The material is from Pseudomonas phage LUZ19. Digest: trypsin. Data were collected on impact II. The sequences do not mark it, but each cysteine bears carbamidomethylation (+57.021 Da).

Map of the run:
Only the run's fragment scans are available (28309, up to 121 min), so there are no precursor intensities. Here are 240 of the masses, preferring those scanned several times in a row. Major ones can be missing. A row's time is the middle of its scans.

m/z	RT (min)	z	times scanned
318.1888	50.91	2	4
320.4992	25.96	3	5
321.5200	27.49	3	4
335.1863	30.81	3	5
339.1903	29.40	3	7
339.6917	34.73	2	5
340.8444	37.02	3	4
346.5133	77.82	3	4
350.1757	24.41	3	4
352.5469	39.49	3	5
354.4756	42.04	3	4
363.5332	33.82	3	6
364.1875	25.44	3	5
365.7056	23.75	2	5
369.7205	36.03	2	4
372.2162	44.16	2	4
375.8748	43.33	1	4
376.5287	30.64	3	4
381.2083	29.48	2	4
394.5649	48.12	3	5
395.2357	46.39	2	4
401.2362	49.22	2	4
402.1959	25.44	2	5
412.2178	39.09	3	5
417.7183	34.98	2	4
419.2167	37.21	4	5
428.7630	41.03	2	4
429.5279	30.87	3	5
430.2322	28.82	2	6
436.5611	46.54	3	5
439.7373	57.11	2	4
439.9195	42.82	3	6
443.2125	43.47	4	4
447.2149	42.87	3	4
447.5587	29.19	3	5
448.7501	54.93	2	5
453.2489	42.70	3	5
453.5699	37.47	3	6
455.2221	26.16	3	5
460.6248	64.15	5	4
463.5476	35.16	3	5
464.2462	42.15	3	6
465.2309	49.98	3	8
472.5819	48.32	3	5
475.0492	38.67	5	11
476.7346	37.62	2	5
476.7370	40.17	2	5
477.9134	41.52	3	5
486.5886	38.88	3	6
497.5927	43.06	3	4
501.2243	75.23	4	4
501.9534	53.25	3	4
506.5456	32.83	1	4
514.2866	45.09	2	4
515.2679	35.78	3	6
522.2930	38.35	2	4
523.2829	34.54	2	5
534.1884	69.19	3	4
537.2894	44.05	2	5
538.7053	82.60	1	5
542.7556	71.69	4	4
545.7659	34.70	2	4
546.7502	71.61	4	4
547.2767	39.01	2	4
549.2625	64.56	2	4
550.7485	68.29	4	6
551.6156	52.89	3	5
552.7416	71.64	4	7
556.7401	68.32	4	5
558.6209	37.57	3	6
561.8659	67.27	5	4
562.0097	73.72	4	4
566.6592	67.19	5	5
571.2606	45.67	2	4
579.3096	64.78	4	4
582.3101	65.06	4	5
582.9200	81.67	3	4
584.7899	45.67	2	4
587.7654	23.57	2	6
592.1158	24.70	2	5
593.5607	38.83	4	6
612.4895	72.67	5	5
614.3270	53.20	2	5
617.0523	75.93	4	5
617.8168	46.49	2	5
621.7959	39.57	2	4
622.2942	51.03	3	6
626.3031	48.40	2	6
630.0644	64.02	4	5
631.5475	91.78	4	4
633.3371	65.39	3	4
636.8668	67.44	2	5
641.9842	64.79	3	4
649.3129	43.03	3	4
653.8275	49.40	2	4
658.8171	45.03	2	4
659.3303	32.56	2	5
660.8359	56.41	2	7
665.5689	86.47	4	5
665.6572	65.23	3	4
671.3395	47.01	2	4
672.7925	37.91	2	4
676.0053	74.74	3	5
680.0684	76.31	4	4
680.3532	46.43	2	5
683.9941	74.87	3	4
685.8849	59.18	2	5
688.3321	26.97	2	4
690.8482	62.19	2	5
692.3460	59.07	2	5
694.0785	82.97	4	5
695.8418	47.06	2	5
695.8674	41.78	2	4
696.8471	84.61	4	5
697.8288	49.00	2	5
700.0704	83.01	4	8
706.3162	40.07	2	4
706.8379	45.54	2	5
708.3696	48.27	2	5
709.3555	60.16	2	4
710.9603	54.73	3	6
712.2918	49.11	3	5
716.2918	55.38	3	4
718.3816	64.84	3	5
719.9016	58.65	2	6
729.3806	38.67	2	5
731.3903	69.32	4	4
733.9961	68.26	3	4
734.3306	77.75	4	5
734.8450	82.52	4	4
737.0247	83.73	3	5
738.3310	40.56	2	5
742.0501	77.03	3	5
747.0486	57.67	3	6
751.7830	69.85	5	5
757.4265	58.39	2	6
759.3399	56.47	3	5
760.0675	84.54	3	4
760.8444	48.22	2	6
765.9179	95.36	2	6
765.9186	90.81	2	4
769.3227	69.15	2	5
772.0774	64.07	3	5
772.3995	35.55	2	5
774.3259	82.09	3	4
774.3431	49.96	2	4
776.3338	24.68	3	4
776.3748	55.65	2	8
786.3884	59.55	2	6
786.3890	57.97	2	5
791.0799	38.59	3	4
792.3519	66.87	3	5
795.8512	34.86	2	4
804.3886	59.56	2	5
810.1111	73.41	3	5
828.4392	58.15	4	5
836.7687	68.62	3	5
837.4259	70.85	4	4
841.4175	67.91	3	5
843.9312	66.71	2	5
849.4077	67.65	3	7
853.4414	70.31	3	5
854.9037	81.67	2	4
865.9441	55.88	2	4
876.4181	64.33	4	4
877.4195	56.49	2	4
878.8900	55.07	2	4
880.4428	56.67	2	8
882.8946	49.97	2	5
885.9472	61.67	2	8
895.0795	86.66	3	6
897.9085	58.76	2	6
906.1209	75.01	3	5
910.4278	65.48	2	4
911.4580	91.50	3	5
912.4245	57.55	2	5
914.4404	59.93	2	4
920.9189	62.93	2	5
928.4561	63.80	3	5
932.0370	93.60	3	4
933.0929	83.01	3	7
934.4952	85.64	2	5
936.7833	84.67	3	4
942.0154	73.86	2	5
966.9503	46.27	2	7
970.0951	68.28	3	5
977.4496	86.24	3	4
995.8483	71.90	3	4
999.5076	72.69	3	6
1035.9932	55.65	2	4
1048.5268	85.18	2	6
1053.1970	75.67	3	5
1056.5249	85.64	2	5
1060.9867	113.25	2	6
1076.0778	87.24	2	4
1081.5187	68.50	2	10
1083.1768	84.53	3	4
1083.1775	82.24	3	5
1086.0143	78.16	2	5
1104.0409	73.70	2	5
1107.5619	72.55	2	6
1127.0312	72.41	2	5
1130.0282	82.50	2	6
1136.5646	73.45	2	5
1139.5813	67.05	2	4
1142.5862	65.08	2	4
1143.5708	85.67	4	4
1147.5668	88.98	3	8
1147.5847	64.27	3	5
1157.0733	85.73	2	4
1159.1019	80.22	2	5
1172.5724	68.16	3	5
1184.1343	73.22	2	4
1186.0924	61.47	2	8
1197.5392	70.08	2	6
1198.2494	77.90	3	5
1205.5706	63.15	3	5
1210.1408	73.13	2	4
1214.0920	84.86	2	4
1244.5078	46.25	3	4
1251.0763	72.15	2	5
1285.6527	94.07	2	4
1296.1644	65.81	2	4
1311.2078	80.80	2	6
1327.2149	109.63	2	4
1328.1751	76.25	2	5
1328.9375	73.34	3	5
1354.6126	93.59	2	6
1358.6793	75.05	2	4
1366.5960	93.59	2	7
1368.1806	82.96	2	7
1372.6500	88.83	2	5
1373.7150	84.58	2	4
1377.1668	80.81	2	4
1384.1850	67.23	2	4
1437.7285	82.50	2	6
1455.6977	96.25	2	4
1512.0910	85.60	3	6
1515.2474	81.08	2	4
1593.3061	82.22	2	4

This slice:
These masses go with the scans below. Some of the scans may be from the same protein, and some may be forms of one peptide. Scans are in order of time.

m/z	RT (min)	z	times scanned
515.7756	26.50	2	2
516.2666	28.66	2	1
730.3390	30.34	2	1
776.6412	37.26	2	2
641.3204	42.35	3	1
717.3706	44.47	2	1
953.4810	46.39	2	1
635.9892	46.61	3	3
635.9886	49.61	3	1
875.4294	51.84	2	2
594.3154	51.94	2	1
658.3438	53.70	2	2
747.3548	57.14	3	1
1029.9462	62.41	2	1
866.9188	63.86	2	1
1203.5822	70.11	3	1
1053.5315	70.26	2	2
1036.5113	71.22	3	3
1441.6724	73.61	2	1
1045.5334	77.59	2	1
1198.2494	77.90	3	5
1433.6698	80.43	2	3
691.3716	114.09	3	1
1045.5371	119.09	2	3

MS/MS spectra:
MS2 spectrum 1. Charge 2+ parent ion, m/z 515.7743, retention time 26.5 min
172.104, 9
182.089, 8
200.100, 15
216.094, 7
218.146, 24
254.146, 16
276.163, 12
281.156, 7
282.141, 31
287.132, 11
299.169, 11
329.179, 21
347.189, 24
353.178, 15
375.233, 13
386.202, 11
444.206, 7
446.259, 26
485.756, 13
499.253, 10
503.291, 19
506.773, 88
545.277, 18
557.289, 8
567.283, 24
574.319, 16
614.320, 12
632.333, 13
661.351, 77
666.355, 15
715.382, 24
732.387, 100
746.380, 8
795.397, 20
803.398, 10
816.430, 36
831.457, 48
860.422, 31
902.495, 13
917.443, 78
Annotation: 218.146: y2, 347.189: y3, 446.259: y4, 574.319: y5, 661.351: y6, 732.387: y7, 831.457: y8, 902.495: y9, 200.100: b2, 299.169: b3, 329.179: y3-H2O, 557.289: y5-NH3, 281.156: b3-H2O, 282.141: b3-NH3, 353.178: b4-NH3, 567.283: b6-H2O, 666.355: b7-H2O, 795.397: b8-H2O, 506.773: parent-H2O(2+), 287.132: ASQ internal, 386.202: VASQ internal, 444.206: SQVE internal
Plausible peptides:
- QAVASQVEAK, strong, 90%
Protein: Internal virion protein (gp35, A9J7C2)

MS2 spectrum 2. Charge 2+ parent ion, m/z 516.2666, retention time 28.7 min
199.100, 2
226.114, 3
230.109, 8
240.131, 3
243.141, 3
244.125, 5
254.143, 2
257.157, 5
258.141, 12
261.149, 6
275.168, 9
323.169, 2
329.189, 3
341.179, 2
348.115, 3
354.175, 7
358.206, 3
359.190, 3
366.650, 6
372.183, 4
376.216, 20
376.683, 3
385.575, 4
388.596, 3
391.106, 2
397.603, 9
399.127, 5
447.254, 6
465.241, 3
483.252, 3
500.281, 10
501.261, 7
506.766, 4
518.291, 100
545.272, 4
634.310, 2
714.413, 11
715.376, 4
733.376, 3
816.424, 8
Annotation: -
Plausible peptides: not identified

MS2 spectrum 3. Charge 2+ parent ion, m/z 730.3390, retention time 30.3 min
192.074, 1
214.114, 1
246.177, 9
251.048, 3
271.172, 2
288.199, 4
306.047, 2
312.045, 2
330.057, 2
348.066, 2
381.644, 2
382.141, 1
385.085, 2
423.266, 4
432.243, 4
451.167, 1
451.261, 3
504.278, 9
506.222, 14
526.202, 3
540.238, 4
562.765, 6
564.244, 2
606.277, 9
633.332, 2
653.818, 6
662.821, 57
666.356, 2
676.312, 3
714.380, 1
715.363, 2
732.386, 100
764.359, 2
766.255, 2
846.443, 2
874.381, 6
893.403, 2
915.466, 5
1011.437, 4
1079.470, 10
Annotation: -
Plausible peptides: unknown

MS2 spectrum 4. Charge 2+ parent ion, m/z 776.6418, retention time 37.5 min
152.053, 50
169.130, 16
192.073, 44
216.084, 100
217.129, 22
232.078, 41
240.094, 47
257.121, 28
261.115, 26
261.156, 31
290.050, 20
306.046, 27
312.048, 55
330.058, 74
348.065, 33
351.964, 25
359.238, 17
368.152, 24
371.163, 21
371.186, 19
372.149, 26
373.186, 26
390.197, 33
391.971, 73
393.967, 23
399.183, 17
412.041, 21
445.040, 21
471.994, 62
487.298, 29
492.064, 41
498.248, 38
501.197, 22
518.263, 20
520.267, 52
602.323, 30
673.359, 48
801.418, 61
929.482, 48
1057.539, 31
Annotation: -
Plausible peptides: no peptide assigned

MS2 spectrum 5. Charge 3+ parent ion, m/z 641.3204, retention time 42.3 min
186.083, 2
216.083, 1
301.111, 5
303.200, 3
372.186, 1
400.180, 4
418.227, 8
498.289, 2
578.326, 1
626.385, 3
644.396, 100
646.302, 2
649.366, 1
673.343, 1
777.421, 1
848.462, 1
Annotation: 303.200: y3, 578.326: y6, 649.366: y7, 777.421: y8, 848.462: y9, 673.343: b6
Plausible peptides:
- RQGM(ox)LAGGSAEAQAGAFGVK, strong, 90%
Protein: Internal virion protein (gp35, A9J7C2)

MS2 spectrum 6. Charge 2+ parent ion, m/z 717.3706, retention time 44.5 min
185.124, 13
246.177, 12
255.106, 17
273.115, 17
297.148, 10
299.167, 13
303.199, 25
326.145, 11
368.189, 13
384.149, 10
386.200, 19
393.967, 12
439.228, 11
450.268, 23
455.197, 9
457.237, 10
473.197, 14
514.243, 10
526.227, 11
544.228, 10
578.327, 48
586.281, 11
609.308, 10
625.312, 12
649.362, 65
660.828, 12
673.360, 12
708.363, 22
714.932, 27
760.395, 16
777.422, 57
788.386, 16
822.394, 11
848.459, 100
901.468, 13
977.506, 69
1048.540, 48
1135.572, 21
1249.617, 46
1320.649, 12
Relative to scan 5, this peptide measures about 488.21 Da lighter. The peaks in common include scan 5's y3, y6, y7, y8 and y9.
Annotation: 246.177: y2, 303.199: y3, 450.268: y4, 578.327: y6, 649.362: y7, 777.422: y8, 848.459: y9, 977.506: y10, 1048.540: y11, 1135.572: y12, 1249.617: y14, 625.312: y14(2+), 1320.649: y15, 660.828: y15(2+), 299.167: b4, 386.200: b5, 457.237: b6, 586.281: b7, 760.395: y8-NH3, 368.189: b5-H2O, 439.228: b6-H2O, 708.363: parent-H2O(2+)
Plausible peptides:
- LAGGSAEAQAGAFGVK, very strong, 99%
Protein: Internal virion protein (gp35, A9J7C2)

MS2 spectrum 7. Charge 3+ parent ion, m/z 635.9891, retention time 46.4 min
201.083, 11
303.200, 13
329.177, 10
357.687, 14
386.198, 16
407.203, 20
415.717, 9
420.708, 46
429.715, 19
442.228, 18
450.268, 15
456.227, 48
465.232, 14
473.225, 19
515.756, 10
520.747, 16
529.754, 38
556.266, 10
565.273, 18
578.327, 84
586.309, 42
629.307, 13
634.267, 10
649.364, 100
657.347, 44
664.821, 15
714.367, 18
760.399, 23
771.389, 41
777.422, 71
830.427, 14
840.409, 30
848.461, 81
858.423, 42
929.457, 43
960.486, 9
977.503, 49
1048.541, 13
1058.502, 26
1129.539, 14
Against scan 5, the neutral mass is about 15.99 Da lighter. The peaks in common include scan 5's y3, y6, y7, y8 and y9. Shifted by that mass: scan 5's b6 to 657.347.
Annotation: 303.200: y3, 450.268: y4, 578.327: y6, 649.364: y7, 777.422: y8, 848.461: y9, 977.503: y10, 1048.541: y11, 473.225: b4, 586.309: b5, 657.347: b6, 329.177: b6(2+), 714.367: b7, 357.687: b7(2+), 771.389: b8, 386.198: b8(2+), 858.423: b9, 429.715: b9(2+), 929.457: b10, 465.232: b10(2+), 1058.502: b11, 529.754: b11(2+), 1129.539: b12, 565.273: b12(2+), 629.307: b13(2+), 664.821: b14(2+), 760.399: y8-NH3, 840.409: b9-H2O, 420.708: b9-H2O(2+), 456.227: b10-H2O(2+), 520.747: b11-H2O(2+), 556.266: b12-H2O(2+), 830.427: a9
Plausible peptides:
- RQGMLAGGSAEAQAGAFGVK, very strong, 99%
Protein: Internal virion protein (gp35, A9J7C2)

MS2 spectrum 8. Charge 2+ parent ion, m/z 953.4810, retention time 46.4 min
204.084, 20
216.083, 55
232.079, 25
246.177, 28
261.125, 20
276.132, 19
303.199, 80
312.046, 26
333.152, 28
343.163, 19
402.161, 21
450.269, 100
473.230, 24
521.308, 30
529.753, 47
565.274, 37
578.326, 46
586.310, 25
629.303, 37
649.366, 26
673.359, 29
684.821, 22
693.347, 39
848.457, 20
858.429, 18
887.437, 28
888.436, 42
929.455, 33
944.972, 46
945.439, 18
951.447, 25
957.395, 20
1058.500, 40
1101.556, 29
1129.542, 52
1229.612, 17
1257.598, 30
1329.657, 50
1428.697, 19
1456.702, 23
Same neutral mass as scan 7, in a different charge state and at about the same time. The peaks in common include scan 7's b12, b12(2+), b13(2+), y3, y4, y6, y7 and y9.
Annotation: 246.177: y2, 303.199: y3, 450.269: y4, 521.308: y5, 578.326: y6, 649.366: y7, 848.457: y9, 473.230: b4, 586.310: b5, 858.429: b9, 929.455: b10, 1058.500: b11, 529.753: b11(2+), 1129.542: b12, 565.274: b12(2+), 1257.598: b13, 629.303: b13(2+), 1456.702: b16, 684.821: b15-NH3(2+), 1428.697: a16, 944.972: parent-NH3(2+), 276.132: GAF internal, 333.152: GAFG internal
Plausible peptides:
- RQGMLAGGSAEAQAGAFGVK, very strong, 99%
Protein: Internal virion protein (gp35, A9J7C2)

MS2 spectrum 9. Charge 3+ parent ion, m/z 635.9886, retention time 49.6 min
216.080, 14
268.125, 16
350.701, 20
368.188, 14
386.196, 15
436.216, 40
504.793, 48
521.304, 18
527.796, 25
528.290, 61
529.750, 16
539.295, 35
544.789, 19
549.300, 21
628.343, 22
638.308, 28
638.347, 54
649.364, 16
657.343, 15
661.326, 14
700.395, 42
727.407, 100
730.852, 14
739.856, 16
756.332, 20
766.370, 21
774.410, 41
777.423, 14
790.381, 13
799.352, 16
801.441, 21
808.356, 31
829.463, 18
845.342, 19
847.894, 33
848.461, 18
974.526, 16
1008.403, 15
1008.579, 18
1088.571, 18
Same precursor as scan 7, but 3 min later. Shared peaks include scan 7's b6, b8(2+), b11(2+), y7, y8 and y9.
Annotation: 521.304: y5, 649.364: y7, 777.423: y8, 848.461: y9, 657.343: b6, 386.196: b8(2+), 529.750: b11(2+)
Plausible peptides:
- RQGMLAGGSAEAQAGAFGVK, strong, 90%
Protein: Internal virion protein (gp35, A9J7C2)

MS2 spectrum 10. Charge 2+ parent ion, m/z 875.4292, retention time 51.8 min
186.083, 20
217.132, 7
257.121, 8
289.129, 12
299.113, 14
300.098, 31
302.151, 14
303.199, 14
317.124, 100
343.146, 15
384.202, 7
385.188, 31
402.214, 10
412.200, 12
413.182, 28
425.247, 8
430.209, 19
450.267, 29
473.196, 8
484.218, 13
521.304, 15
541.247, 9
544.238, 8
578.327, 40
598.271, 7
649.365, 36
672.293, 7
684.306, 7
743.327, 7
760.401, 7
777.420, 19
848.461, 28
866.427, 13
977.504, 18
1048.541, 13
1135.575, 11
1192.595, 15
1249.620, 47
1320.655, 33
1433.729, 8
Compared with scan 9, the neutral mass is about 156.10 Da lighter. Shared peaks include that scan's y5, y7, y8 and y9.
Annotation: 303.199: y3, 450.267: y4, 521.304: y5, 578.327: y6, 649.365: y7, 777.420: y8, 848.461: y9, 977.504: y10, 1048.541: y11, 1135.575: y12, 1192.595: y13, 1249.620: y14, 1320.655: y15, 1433.729: y16, 317.124: b3, 430.209: b4, 760.401: y8-NH3, 299.113: b3-H2O, 300.098: b3-NH3, 412.200: b4-H2O, 413.182: b4-NH3, 484.218: b5-NH3, 541.247: b6-NH3, 598.271: b7-NH3, 684.306: b8-H2O, 289.129: a3, 402.214: a4, 866.427: parent-H2O(2+), 257.121: QAG internal, 302.151: GML internal
Plausible peptides:
- QGMLAGGSAEAQAGAFGVK, very strong, 99%
Protein: Internal virion protein (gp35, A9J7C2)

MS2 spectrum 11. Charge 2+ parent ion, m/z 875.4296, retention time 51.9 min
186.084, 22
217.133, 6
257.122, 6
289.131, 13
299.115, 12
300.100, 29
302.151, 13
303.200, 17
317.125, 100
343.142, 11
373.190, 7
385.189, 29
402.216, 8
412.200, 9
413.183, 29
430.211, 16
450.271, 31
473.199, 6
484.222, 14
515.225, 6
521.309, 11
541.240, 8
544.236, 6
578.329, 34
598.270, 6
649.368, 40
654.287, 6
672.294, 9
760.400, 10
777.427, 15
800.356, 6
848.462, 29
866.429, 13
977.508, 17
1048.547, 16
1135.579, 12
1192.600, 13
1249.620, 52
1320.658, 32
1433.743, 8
Same precursor as scan 10 and at about the same time. Shared peaks include scan 10's y9, y10, y11, y12, y13, y14, y15 and y16.
Annotation: 303.200: y3, 450.271: y4, 521.309: y5, 578.329: y6, 649.368: y7, 777.427: y8, 848.462: y9, 977.508: y10, 1048.547: y11, 1135.579: y12, 1192.600: y13, 1249.620: y14, 1320.658: y15, 1433.743: y16, 186.084: b2, 317.125: b3, 430.211: b4, 760.400: y8-NH3, 299.115: b3-H2O, 300.100: b3-NH3, 412.200: b4-H2O, 413.183: b4-NH3, 484.222: b5-NH3, 541.240: b6-NH3, 598.270: b7-NH3, 289.131: a3, 402.216: a4, 866.429: parent-H2O(2+), 302.151: GML internal, 373.190: GMLA internal
Plausible peptides:
- QGMLAGGSAEAQAGAFGVK, very strong, 99%
Protein: Internal virion protein (gp35, A9J7C2)

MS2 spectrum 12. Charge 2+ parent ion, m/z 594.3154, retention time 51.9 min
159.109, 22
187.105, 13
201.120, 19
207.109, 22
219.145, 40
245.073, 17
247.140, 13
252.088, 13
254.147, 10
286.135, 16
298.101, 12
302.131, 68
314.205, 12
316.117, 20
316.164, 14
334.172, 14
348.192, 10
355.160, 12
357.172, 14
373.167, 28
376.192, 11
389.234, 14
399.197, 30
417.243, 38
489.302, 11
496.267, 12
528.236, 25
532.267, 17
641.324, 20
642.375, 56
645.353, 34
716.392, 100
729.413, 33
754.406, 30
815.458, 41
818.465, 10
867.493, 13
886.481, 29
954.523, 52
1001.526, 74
Annotation: 417.243: y3, 532.267: y4, 645.353: y5, 716.392: y6, 815.458: y7, 886.481: y8, 1001.526: y9, 187.105: b2, 302.131: b3, 373.167: b4, 355.160: b4-H2O, 159.109: a2, 286.135: VDA internal, 357.172: DAVA internal
Plausible peptides:
- SVDAVALDIER, very strong, 99%
Protein: Internal virion protein (gp35, A9J7C2)

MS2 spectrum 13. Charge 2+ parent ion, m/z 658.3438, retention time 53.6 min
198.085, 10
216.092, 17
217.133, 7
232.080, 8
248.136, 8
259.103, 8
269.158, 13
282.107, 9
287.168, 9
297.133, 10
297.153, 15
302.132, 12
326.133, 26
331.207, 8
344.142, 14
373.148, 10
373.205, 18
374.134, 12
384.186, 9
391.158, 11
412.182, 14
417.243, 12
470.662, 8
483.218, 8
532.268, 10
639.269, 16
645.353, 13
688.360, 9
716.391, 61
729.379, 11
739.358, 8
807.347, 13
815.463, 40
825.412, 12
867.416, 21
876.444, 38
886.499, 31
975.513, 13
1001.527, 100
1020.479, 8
Relative to scan 12, the neutral mass is about 128.06 Da heavier. Shared peaks include scan 12's y3, y4, y5, y6, y7, y8 and y9.
Annotation: 417.243: y3, 532.268: y4, 645.353: y5, 716.391: y6, 815.463: y7, 886.499: y8, 1001.527: y9, 198.085: b3-H2O, 297.153: b4-H2O, 412.182: b5-H2O, 483.218: b6-H2O, 302.132: SVD internal
Plausible peptides:
- GASVDAVALDIER, very strong, 99%
Protein: Internal virion protein (gp35, A9J7C2)

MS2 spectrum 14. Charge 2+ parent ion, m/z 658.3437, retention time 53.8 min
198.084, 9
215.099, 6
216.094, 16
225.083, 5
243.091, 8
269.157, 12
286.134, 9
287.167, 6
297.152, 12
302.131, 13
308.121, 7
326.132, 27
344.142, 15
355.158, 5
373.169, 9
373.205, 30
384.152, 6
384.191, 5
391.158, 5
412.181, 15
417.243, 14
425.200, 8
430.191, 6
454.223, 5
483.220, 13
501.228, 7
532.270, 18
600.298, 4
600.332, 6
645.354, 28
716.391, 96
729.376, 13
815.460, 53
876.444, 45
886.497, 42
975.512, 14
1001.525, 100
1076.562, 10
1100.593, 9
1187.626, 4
Same precursor as scan 13 and at about the same time. The peaks in common include scan 13's y3, y4, y5, y6, y7, y8 and y9.
Annotation: 417.243: y3, 532.270: y4, 645.354: y5, 716.391: y6, 815.460: y7, 886.497: y8, 1001.525: y9, 1100.593: y10, 1187.626: y11, 216.094: b3, 430.191: b5, 501.228: b6, 600.298: b7, 198.084: b3-H2O, 297.152: b4-H2O, 412.181: b5-H2O, 483.220: b6-H2O, 302.131: SVD internal, 373.169: ASVD internal
Plausible peptides:
- GASVDAVALDIER, very strong, 99%
Protein: Internal virion protein (gp35, A9J7C2)

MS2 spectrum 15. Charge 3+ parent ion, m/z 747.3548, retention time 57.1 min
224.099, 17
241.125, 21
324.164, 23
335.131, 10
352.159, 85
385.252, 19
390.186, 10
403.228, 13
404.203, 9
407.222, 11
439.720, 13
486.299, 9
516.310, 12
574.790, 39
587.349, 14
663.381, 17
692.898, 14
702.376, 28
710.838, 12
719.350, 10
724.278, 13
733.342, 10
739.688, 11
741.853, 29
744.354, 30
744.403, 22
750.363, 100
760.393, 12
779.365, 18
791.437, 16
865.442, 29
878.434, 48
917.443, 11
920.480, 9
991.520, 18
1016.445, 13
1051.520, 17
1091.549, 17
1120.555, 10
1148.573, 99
Annotation: -
Plausible peptides: no peptide assigned

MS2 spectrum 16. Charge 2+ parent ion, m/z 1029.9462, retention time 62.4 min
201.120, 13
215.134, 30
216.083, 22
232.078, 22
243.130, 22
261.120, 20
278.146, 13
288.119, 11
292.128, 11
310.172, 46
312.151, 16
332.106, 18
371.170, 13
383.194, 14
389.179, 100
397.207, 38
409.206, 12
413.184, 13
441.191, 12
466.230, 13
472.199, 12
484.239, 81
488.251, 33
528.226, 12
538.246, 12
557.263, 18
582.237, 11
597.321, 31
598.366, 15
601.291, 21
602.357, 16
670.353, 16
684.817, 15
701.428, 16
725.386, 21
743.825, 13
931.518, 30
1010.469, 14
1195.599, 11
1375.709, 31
Annotation: -
Plausible peptides: no reliable match

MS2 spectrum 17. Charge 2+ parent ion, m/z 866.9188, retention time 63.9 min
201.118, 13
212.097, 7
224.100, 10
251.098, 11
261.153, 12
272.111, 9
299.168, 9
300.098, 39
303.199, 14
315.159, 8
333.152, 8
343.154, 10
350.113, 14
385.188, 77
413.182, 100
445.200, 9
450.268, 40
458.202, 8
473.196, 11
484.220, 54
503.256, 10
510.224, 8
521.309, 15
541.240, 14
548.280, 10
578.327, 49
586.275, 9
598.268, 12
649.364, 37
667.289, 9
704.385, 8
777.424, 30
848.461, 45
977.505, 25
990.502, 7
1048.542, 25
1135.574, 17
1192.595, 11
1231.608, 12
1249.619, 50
Against scan 10, the neutral mass is about 17.02 Da lighter. Recurring here: scan 10's y7, y8, y9, y10, y11, y12, y13 and y14. Shifted by that mass: that scan's b3 to 300.098, b4 to 413.182.
Annotation: 303.199: y3, 450.268: y4, 521.309: y5, 578.327: y6, 649.364: y7, 777.424: y8, 848.461: y9, 977.505: y10, 1048.542: y11, 1135.574: y12, 1192.595: y13, 1249.619: y14, 300.098: b3, 413.182: b4, 484.220: b5, 541.240: b6, 598.268: b7, 1231.608: y14-H2O, 667.289: b8-H2O, 272.111: a3, 385.188: a4
Plausible peptides:
- (pyro)-QGMLAGGSAEAQAGAFGVK, very strong, 99%
Protein: Internal virion protein (gp35, A9J7C2)

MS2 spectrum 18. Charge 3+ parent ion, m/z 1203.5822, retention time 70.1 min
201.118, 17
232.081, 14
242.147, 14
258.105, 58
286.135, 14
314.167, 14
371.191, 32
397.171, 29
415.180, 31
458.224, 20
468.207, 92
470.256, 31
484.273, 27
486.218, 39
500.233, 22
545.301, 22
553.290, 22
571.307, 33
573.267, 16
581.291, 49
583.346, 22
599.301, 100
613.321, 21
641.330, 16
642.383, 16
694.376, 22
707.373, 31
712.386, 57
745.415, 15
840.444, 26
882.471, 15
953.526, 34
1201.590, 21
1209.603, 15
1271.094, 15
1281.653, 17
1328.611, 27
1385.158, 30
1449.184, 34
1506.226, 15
Annotation: 545.301: y5, 745.415: y7, 882.471: y8, 1281.653: y12, 641.330: y12(2+), 1271.094: y22(2+), 1328.611: y23(2+), 1385.158: y24(2+), 1449.184: y25(2+), 286.135: b3, 415.180: b4, 486.218: b5, 599.301: b6, 712.386: b7, 840.444: b8, 953.526: b9, 397.171: b4-H2O, 468.207: b5-H2O, 581.291: b6-H2O, 694.376: b7-H2O, 458.224: a5, 571.307: a6, 242.147: IQ internal, 371.191: GEAL internal
Plausible peptides:
- EVGEALIQIDDNLDNQM(ox)WNLAEQAHSIQAQAK, strong, 90%
Protein: Internal virion protein (gp35, A9J7C2)

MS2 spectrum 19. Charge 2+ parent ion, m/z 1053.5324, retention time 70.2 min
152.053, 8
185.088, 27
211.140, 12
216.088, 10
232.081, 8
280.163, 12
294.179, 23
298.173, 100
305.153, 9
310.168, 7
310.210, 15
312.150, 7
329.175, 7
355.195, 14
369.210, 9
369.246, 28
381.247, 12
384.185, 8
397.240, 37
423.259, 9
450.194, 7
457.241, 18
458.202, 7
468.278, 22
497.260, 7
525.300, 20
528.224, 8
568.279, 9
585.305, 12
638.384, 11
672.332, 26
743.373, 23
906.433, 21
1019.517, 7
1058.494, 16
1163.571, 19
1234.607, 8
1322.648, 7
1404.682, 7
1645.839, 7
Annotation: 294.179: y2, 457.241: y3, 585.305: y4, 672.332: y5, 743.373: y6, 906.433: y7, 1019.517: y8, 1163.571: y10, 1234.607: y11, 298.173: b3, 397.240: b4, 468.278: b5, 525.300: b6, 638.384: b7, 568.279: y4-NH3, 1404.682: y13-CH4SO, 280.163: b3-H2O, 369.246: a4, 310.210: PLV internal, 381.247: PLVA internal, 450.194: YASQ internal
Plausible peptides:
- SPLVAGLM(ox)SAGSLYASQYFK, very strong, 99%
Protein: Internal virion protein (gp35, A9J7C2)

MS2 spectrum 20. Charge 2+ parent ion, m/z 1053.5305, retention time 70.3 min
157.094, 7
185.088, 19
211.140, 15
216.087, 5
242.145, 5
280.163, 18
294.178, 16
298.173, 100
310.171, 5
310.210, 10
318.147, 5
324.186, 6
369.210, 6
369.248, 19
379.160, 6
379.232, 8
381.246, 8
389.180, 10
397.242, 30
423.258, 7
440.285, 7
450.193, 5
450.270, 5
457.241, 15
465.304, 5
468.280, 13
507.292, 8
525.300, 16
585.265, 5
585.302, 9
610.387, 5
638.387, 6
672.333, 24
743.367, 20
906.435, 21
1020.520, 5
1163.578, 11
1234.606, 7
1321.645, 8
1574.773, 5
Same precursor as scan 19 and at about the same time. Recurring here: scan 19's y2, y3, y4, y5, y6, y7, y10 and y11.
Annotation: 294.178: y2, 457.241: y3, 585.302: y4, 672.333: y5, 743.367: y6, 906.435: y7, 1163.578: y10, 1234.606: y11, 1321.645: y12, 298.173: b3, 397.242: b4, 468.280: b5, 525.300: b6, 638.387: b7, 1574.773: y15-CH4SO, 280.163: b3-H2O, 379.232: b4-H2O, 450.270: b5-H2O, 507.292: b6-H2O, 157.094: a2, 369.248: a4, 440.285: a5, 610.387: a7, 310.210: PLV internal, 318.147: GLM(ox) internal, 379.160: SQY internal, 381.246: PLVA internal
Plausible peptides:
- SPLVAGLM(ox)SAGSLYASQYFK, very strong, 99%
Protein: Internal virion protein (gp35, A9J7C2)

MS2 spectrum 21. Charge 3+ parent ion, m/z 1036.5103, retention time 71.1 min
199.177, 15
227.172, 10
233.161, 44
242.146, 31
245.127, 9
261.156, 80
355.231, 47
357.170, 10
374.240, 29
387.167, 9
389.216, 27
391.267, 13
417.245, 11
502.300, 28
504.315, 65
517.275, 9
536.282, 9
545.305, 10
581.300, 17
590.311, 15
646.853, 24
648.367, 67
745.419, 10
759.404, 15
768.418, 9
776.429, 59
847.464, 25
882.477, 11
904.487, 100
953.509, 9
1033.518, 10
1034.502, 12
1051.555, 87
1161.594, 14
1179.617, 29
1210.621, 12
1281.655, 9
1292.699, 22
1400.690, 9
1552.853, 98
Compared with scan 18, this peptide measures about 501.22 Da lighter. The peaks in common include scan 18's y5, y7, y8 and y12.
Annotation: 417.245: y4, 545.305: y5, 745.419: y7, 882.477: y8, 953.509: y9, 1210.621: y11, 1281.655: y12, 1034.502: y18(2+), 227.172: b2, 355.231: b3, 199.177: a2
Plausible peptides:
- LIQIDDNLDNQMWNLAEQAHSIQAQAK, strong, 90%
Protein: Internal virion protein (gp35, A9J7C2)

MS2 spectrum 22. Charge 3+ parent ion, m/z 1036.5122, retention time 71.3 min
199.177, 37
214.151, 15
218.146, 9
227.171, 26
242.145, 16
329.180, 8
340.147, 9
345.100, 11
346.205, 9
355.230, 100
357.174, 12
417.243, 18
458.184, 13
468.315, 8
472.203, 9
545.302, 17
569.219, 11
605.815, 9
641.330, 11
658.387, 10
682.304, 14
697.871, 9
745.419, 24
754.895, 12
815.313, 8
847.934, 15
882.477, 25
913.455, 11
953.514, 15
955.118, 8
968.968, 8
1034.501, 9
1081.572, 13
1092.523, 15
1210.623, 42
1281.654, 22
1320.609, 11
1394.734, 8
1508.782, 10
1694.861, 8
Same precursor as scan 21 and at about the same time. Recurring here: that scan's y4, y5, y7, y8, y9, y11, y12 and y18(2+).
Annotation: 218.146: y2, 346.205: y3, 417.243: y4, 545.302: y5, 658.387: y6, 745.419: y7, 882.477: y8, 953.514: y9, 1081.572: y10, 1210.623: y11, 605.815: y11(2+), 1281.654: y12, 641.330: y12(2+), 1394.734: y13, 697.871: y13(2+), 1508.782: y14, 754.895: y14(2+), 1694.861: y15, 847.934: y15(2+), 913.455: y16(2+), 1034.501: y18(2+), 1320.609: y23(2+), 227.171: b2, 355.230: b3, 468.315: b4, 329.180: y3-NH3, 968.968: y17-NH3(2+), 199.177: a2, 357.174: QID internal, 458.184: IDDN internal, 472.203: QIDD internal
Plausible peptides:
- LIQIDDNLDNQMWNLAEQAHSIQAQAK, very strong, 99%
Protein: Internal virion protein (gp35, A9J7C2)

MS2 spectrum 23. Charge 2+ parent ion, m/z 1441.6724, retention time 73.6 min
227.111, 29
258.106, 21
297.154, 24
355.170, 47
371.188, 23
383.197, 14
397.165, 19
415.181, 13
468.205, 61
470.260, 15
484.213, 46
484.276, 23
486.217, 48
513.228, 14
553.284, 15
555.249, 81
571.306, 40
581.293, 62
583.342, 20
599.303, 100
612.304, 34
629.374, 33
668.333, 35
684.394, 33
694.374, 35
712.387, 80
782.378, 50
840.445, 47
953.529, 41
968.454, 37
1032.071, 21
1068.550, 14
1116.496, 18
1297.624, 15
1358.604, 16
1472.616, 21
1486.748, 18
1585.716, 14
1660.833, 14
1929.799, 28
Against scan 18, this peptide measures about 726.39 Da lighter. Recurring here: that scan's b4, b5, b6, b7, b8 and b9. Moved by the same mass: that scan's y12 to 555.249 (y5 here).
Annotation: 227.111: y2, 355.170: y3, 484.213: y4, 555.249: y5, 668.333: y6, 782.378: y7, 968.454: y8, 1472.616: y12, 1585.716: y13, 1929.799: y16, 415.181: b4, 486.217: b5, 599.303: b6, 712.387: b7, 840.445: b8, 953.529: b9, 1068.550: b10, 1297.624: b12, 397.165: b4-H2O, 468.205: b5-H2O, 581.293: b6-H2O, 694.374: b7-H2O, 571.306: a6, 684.394: a7, 258.106: EQ internal, 371.188: GEAL internal, 470.260: IQID internal
Plausible peptides:
- EVGEALIQIDDNLDNQM(ox)WNLAEQAH, very strong, 99%
Protein: Internal virion protein (gp35, A9J7C2)

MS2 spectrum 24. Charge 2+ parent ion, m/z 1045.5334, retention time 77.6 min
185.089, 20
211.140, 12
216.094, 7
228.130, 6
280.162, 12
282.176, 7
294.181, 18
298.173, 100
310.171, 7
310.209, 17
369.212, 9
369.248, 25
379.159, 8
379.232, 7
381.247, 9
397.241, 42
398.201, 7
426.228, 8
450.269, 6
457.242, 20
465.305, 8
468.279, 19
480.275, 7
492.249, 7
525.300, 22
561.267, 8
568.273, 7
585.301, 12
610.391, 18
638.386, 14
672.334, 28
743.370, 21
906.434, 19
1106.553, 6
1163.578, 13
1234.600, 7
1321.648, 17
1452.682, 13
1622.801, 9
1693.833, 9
Relative to scan 20, this peptide measures about 15.99 Da lighter. Recurring here: scan 20's y3, y4, y5, y6, y7, y10, y11 and y12.
Annotation: 294.181: y2, 457.242: y3, 585.301: y4, 672.334: y5, 743.370: y6, 906.434: y7, 1106.553: y9, 1163.578: y10, 1234.600: y11, 1321.648: y12, 1452.682: y13, 1622.801: y15, 1693.833: y16, 185.089: b2, 298.173: b3, 397.241: b4, 468.279: b5, 525.300: b6, 638.386: b7, 568.273: y4-NH3, 280.162: b3-H2O, 379.232: b4-H2O, 450.269: b5-H2O, 369.248: a4, 610.391: a7, 379.159: SQY internal, 381.247: PLVA internal
Plausible peptides:
- SPLVAGLMSAGSLYASQYFK, very strong, 99%
Protein: Internal virion protein (gp35, A9J7C2)

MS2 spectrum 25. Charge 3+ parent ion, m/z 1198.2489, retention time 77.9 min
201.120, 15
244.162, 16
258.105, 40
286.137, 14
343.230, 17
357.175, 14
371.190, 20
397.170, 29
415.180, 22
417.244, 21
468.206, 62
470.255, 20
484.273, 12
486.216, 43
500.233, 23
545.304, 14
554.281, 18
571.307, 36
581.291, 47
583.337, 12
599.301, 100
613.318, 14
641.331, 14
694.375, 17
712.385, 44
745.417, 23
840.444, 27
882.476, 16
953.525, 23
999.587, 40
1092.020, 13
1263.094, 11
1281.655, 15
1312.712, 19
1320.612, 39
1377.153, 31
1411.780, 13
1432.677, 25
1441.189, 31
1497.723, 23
Compared with scan 18, the neutral mass is about 16.00 Da lighter. Shared peaks include scan 18's b7, b8, b9, y5, y7, y8, y12 and y12(2+). Moved by the same mass, divided by the ion's charge: that scan's y22(2+) to 1263.094, y23(2+) to 1320.612, y24(2+) to 1377.153, y25(2+) to 1441.189.
Annotation: 417.244: y4, 545.304: y5, 745.417: y7, 882.476: y8, 1281.655: y12, 641.331: y12(2+), 1092.020: y19(2+), 1263.094: y22(2+), 1320.612: y23(2+), 1377.153: y24(2+), 1441.189: y25(2+), 1497.723: y26(2+), 286.137: b3, 415.180: b4, 486.216: b5, 599.301: b6, 712.385: b7, 840.444: b8, 953.525: b9, 1432.677: y25-NH3(2+), 397.170: b4-H2O, 468.206: b5-H2O, 581.291: b6-H2O, 694.375: b7-H2O, 201.120: a2, 571.307: a6, 357.175: QID internal, 371.190: GEAL internal
Plausible peptides:
- EVGEALIQIDDNLDNQMWNLAEQAHSIQAQAK, strong, 90%
Protein: Internal virion protein (gp35, A9J7C2)

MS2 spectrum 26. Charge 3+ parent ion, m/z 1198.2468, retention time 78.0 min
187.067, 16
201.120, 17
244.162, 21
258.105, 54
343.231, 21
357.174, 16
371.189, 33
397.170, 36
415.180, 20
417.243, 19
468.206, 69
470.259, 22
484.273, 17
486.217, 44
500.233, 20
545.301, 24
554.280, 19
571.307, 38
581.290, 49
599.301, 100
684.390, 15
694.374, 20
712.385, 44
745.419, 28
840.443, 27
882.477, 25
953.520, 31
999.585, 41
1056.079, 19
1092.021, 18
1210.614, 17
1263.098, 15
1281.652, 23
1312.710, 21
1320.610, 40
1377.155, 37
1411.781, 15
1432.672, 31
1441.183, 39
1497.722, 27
Same precursor as scan 25 and at about the same time. Shared peaks include that scan's y8, y12, y19(2+), y22(2+), y23(2+), y24(2+), y25(2+) and y26(2+).
Annotation: 417.243: y4, 545.301: y5, 745.419: y7, 882.477: y8, 1210.614: y11, 1281.652: y12, 1092.021: y19(2+), 1263.098: y22(2+), 1320.610: y23(2+), 1377.155: y24(2+), 1441.183: y25(2+), 1497.722: y26(2+), 415.180: b4, 486.217: b5, 599.301: b6, 712.385: b7, 840.443: b8, 953.520: b9, 1432.672: y25-NH3(2+), 397.170: b4-H2O, 468.206: b5-H2O, 581.290: b6-H2O, 694.374: b7-H2O, 201.120: a2, 571.307: a6, 684.390: a7, 357.174: QID internal, 371.189: GEAL internal, 470.259: IQID internal
Plausible peptides:
- EVGEALIQIDDNLDNQMWNLAEQAHSIQAQAK, strong, 90%
Protein: Internal virion protein (gp35, A9J7C2)

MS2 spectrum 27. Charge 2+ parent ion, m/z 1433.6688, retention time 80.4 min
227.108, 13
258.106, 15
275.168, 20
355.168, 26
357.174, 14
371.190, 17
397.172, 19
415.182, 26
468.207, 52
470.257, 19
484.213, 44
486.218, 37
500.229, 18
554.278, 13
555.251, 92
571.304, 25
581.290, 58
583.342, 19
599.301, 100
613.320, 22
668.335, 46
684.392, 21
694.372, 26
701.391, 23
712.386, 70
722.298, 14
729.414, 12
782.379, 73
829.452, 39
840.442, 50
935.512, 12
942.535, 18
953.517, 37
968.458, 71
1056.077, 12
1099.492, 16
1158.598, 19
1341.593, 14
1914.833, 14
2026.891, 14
Compared with scan 23, this peptide measures about 16.01 Da lighter. Recurring here: scan 23's b8, b9, y3, y4, y5, y6, y7 and y8.
Annotation: 355.168: y3, 484.213: y4, 555.251: y5, 668.335: y6, 782.379: y7, 968.458: y8, 1099.492: y9, 1341.593: y11, 2026.891: y17, 415.182: b4, 486.218: b5, 599.301: b6, 712.386: b7, 840.442: b8, 953.517: b9, 397.172: b4-H2O, 468.207: b5-H2O, 581.290: b6-H2O, 694.372: b7-H2O, 935.512: b9-H2O, 571.304: a6, 684.392: a7, 258.106: EQ internal, 357.174: QID internal, 371.190: GEAL internal, 470.257: IQID internal
Plausible peptides:
- EVGEALIQIDDNLDNQMWNLAEQAH, very strong, 99%
Protein: Internal virion protein (gp35, A9J7C2)

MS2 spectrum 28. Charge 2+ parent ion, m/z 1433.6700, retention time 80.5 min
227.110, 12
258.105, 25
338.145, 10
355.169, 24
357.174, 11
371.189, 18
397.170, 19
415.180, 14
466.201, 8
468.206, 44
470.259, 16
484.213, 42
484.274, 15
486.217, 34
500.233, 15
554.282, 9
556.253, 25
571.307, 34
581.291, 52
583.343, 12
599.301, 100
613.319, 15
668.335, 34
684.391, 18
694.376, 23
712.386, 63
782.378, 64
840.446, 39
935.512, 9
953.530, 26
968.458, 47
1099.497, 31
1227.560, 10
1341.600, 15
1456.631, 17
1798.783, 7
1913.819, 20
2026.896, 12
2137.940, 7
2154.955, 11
Same precursor as scan 27 and at about the same time. Shared peaks include scan 27's y3, y4, y6, y7, y8, y9, y11 and y17.
Annotation: 227.110: y2, 355.169: y3, 484.213: y4, 668.335: y6, 782.378: y7, 968.458: y8, 1099.497: y9, 1227.560: y10, 1341.600: y11, 1456.631: y12, 1798.783: y15, 1913.819: y16, 2026.896: y17, 2154.955: y18, 415.180: b4, 486.217: b5, 599.301: b6, 712.386: b7, 840.446: b8, 953.530: b9, 338.145: y3-NH3, 466.201: y4-H2O, 2137.940: y18-NH3, 397.170: b4-H2O, 468.206: b5-H2O, 581.291: b6-H2O, 694.376: b7-H2O, 935.512: b9-H2O, 571.307: a6, 684.391: a7, 357.174: QID internal, 470.259: IQID internal
Plausible peptides:
- EVGEALIQIDDNLDNQMWNLAEQAH, very strong, 99%
Protein: Internal virion protein (gp35, A9J7C2)

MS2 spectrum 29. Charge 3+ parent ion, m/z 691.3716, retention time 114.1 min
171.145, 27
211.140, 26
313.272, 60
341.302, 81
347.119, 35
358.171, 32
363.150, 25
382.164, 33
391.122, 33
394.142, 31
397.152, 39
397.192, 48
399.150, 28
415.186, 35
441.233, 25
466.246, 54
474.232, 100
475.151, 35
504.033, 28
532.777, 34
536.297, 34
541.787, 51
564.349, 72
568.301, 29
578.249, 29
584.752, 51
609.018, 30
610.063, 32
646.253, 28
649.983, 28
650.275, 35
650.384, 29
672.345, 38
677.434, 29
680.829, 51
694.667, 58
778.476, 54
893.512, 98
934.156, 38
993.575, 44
Annotation: -
Plausible peptides: none found

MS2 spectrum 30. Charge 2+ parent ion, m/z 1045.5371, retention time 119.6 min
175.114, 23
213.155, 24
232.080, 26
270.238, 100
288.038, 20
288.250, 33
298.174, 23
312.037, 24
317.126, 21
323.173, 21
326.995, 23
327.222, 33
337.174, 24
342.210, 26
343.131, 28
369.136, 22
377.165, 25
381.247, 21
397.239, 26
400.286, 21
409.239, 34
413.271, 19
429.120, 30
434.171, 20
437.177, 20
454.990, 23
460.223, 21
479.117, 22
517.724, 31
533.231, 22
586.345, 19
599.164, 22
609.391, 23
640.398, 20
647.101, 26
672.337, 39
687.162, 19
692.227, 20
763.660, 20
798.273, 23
The same precursor as scan 24, but 42 min later. The peaks in common include scan 24's b3, b4 and y5.
Annotation: 672.337: y5, 298.174: b3, 397.239: b4
Plausible peptides:
- SPLVAGLMSAGSLYASQYFK, weak, 60%
Protein: Internal virion protein (gp35, A9J7C2), if the peptide is right

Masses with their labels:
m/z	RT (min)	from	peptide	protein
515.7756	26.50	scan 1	QAVASQVEAK	gp35
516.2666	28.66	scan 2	unknown	-
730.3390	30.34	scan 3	unknown	-
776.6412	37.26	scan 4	unknown	-
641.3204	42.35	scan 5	RQGM(ox)LAGGSAEAQAGAFGVK	gp35
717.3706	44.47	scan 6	LAGGSAEAQAGAFGVK	gp35
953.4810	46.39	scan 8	RQGMLAGGSAEAQAGAFGVK	gp35
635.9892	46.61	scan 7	RQGMLAGGSAEAQAGAFGVK	gp35
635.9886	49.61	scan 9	RQGMLAGGSAEAQAGAFGVK	gp35
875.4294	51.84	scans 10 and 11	QGMLAGGSAEAQAGAFGVK	gp35
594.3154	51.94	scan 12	SVDAVALDIER	gp35
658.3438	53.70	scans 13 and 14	GASVDAVALDIER	gp35
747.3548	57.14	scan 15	unknown	-
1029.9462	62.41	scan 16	unknown	-
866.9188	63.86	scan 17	(pyro)-QGMLAGGSAEAQAGAFGVK	gp35
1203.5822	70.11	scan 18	EVGEALIQIDDNLDNQM(ox)WNLAEQAHSIQAQAK	gp35
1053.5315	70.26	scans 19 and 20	SPLVAGLM(ox)SAGSLYASQYFK	gp35
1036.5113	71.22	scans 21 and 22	LIQIDDNLDNQMWNLAEQAHSIQAQAK	gp35
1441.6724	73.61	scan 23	EVGEALIQIDDNLDNQM(ox)WNLAEQAH	gp35
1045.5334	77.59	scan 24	SPLVAGLMSAGSLYASQYFK	gp35
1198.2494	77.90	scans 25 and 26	EVGEALIQIDDNLDNQMWNLAEQAHSIQAQAK	gp35
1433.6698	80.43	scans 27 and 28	EVGEALIQIDDNLDNQMWNLAEQAH	gp35
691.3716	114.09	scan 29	unknown	-
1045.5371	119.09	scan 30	SPLVAGLMSAGSLYASQYFK (uncertain)	gp35, if the peptide is right

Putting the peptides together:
- Scans 1, 5, 6, 7, 8, 9, 10, 11, 12, 13, 14, 17, 18, 19, 20, 21, 22, 23, 24, 25, 26, 27 and 28: 10 peptides of Internal virion protein (gp35, A9J7C2). These scans cover residues 64-138 and 153-172 of its 181 residues. Scan 30 may belong here too.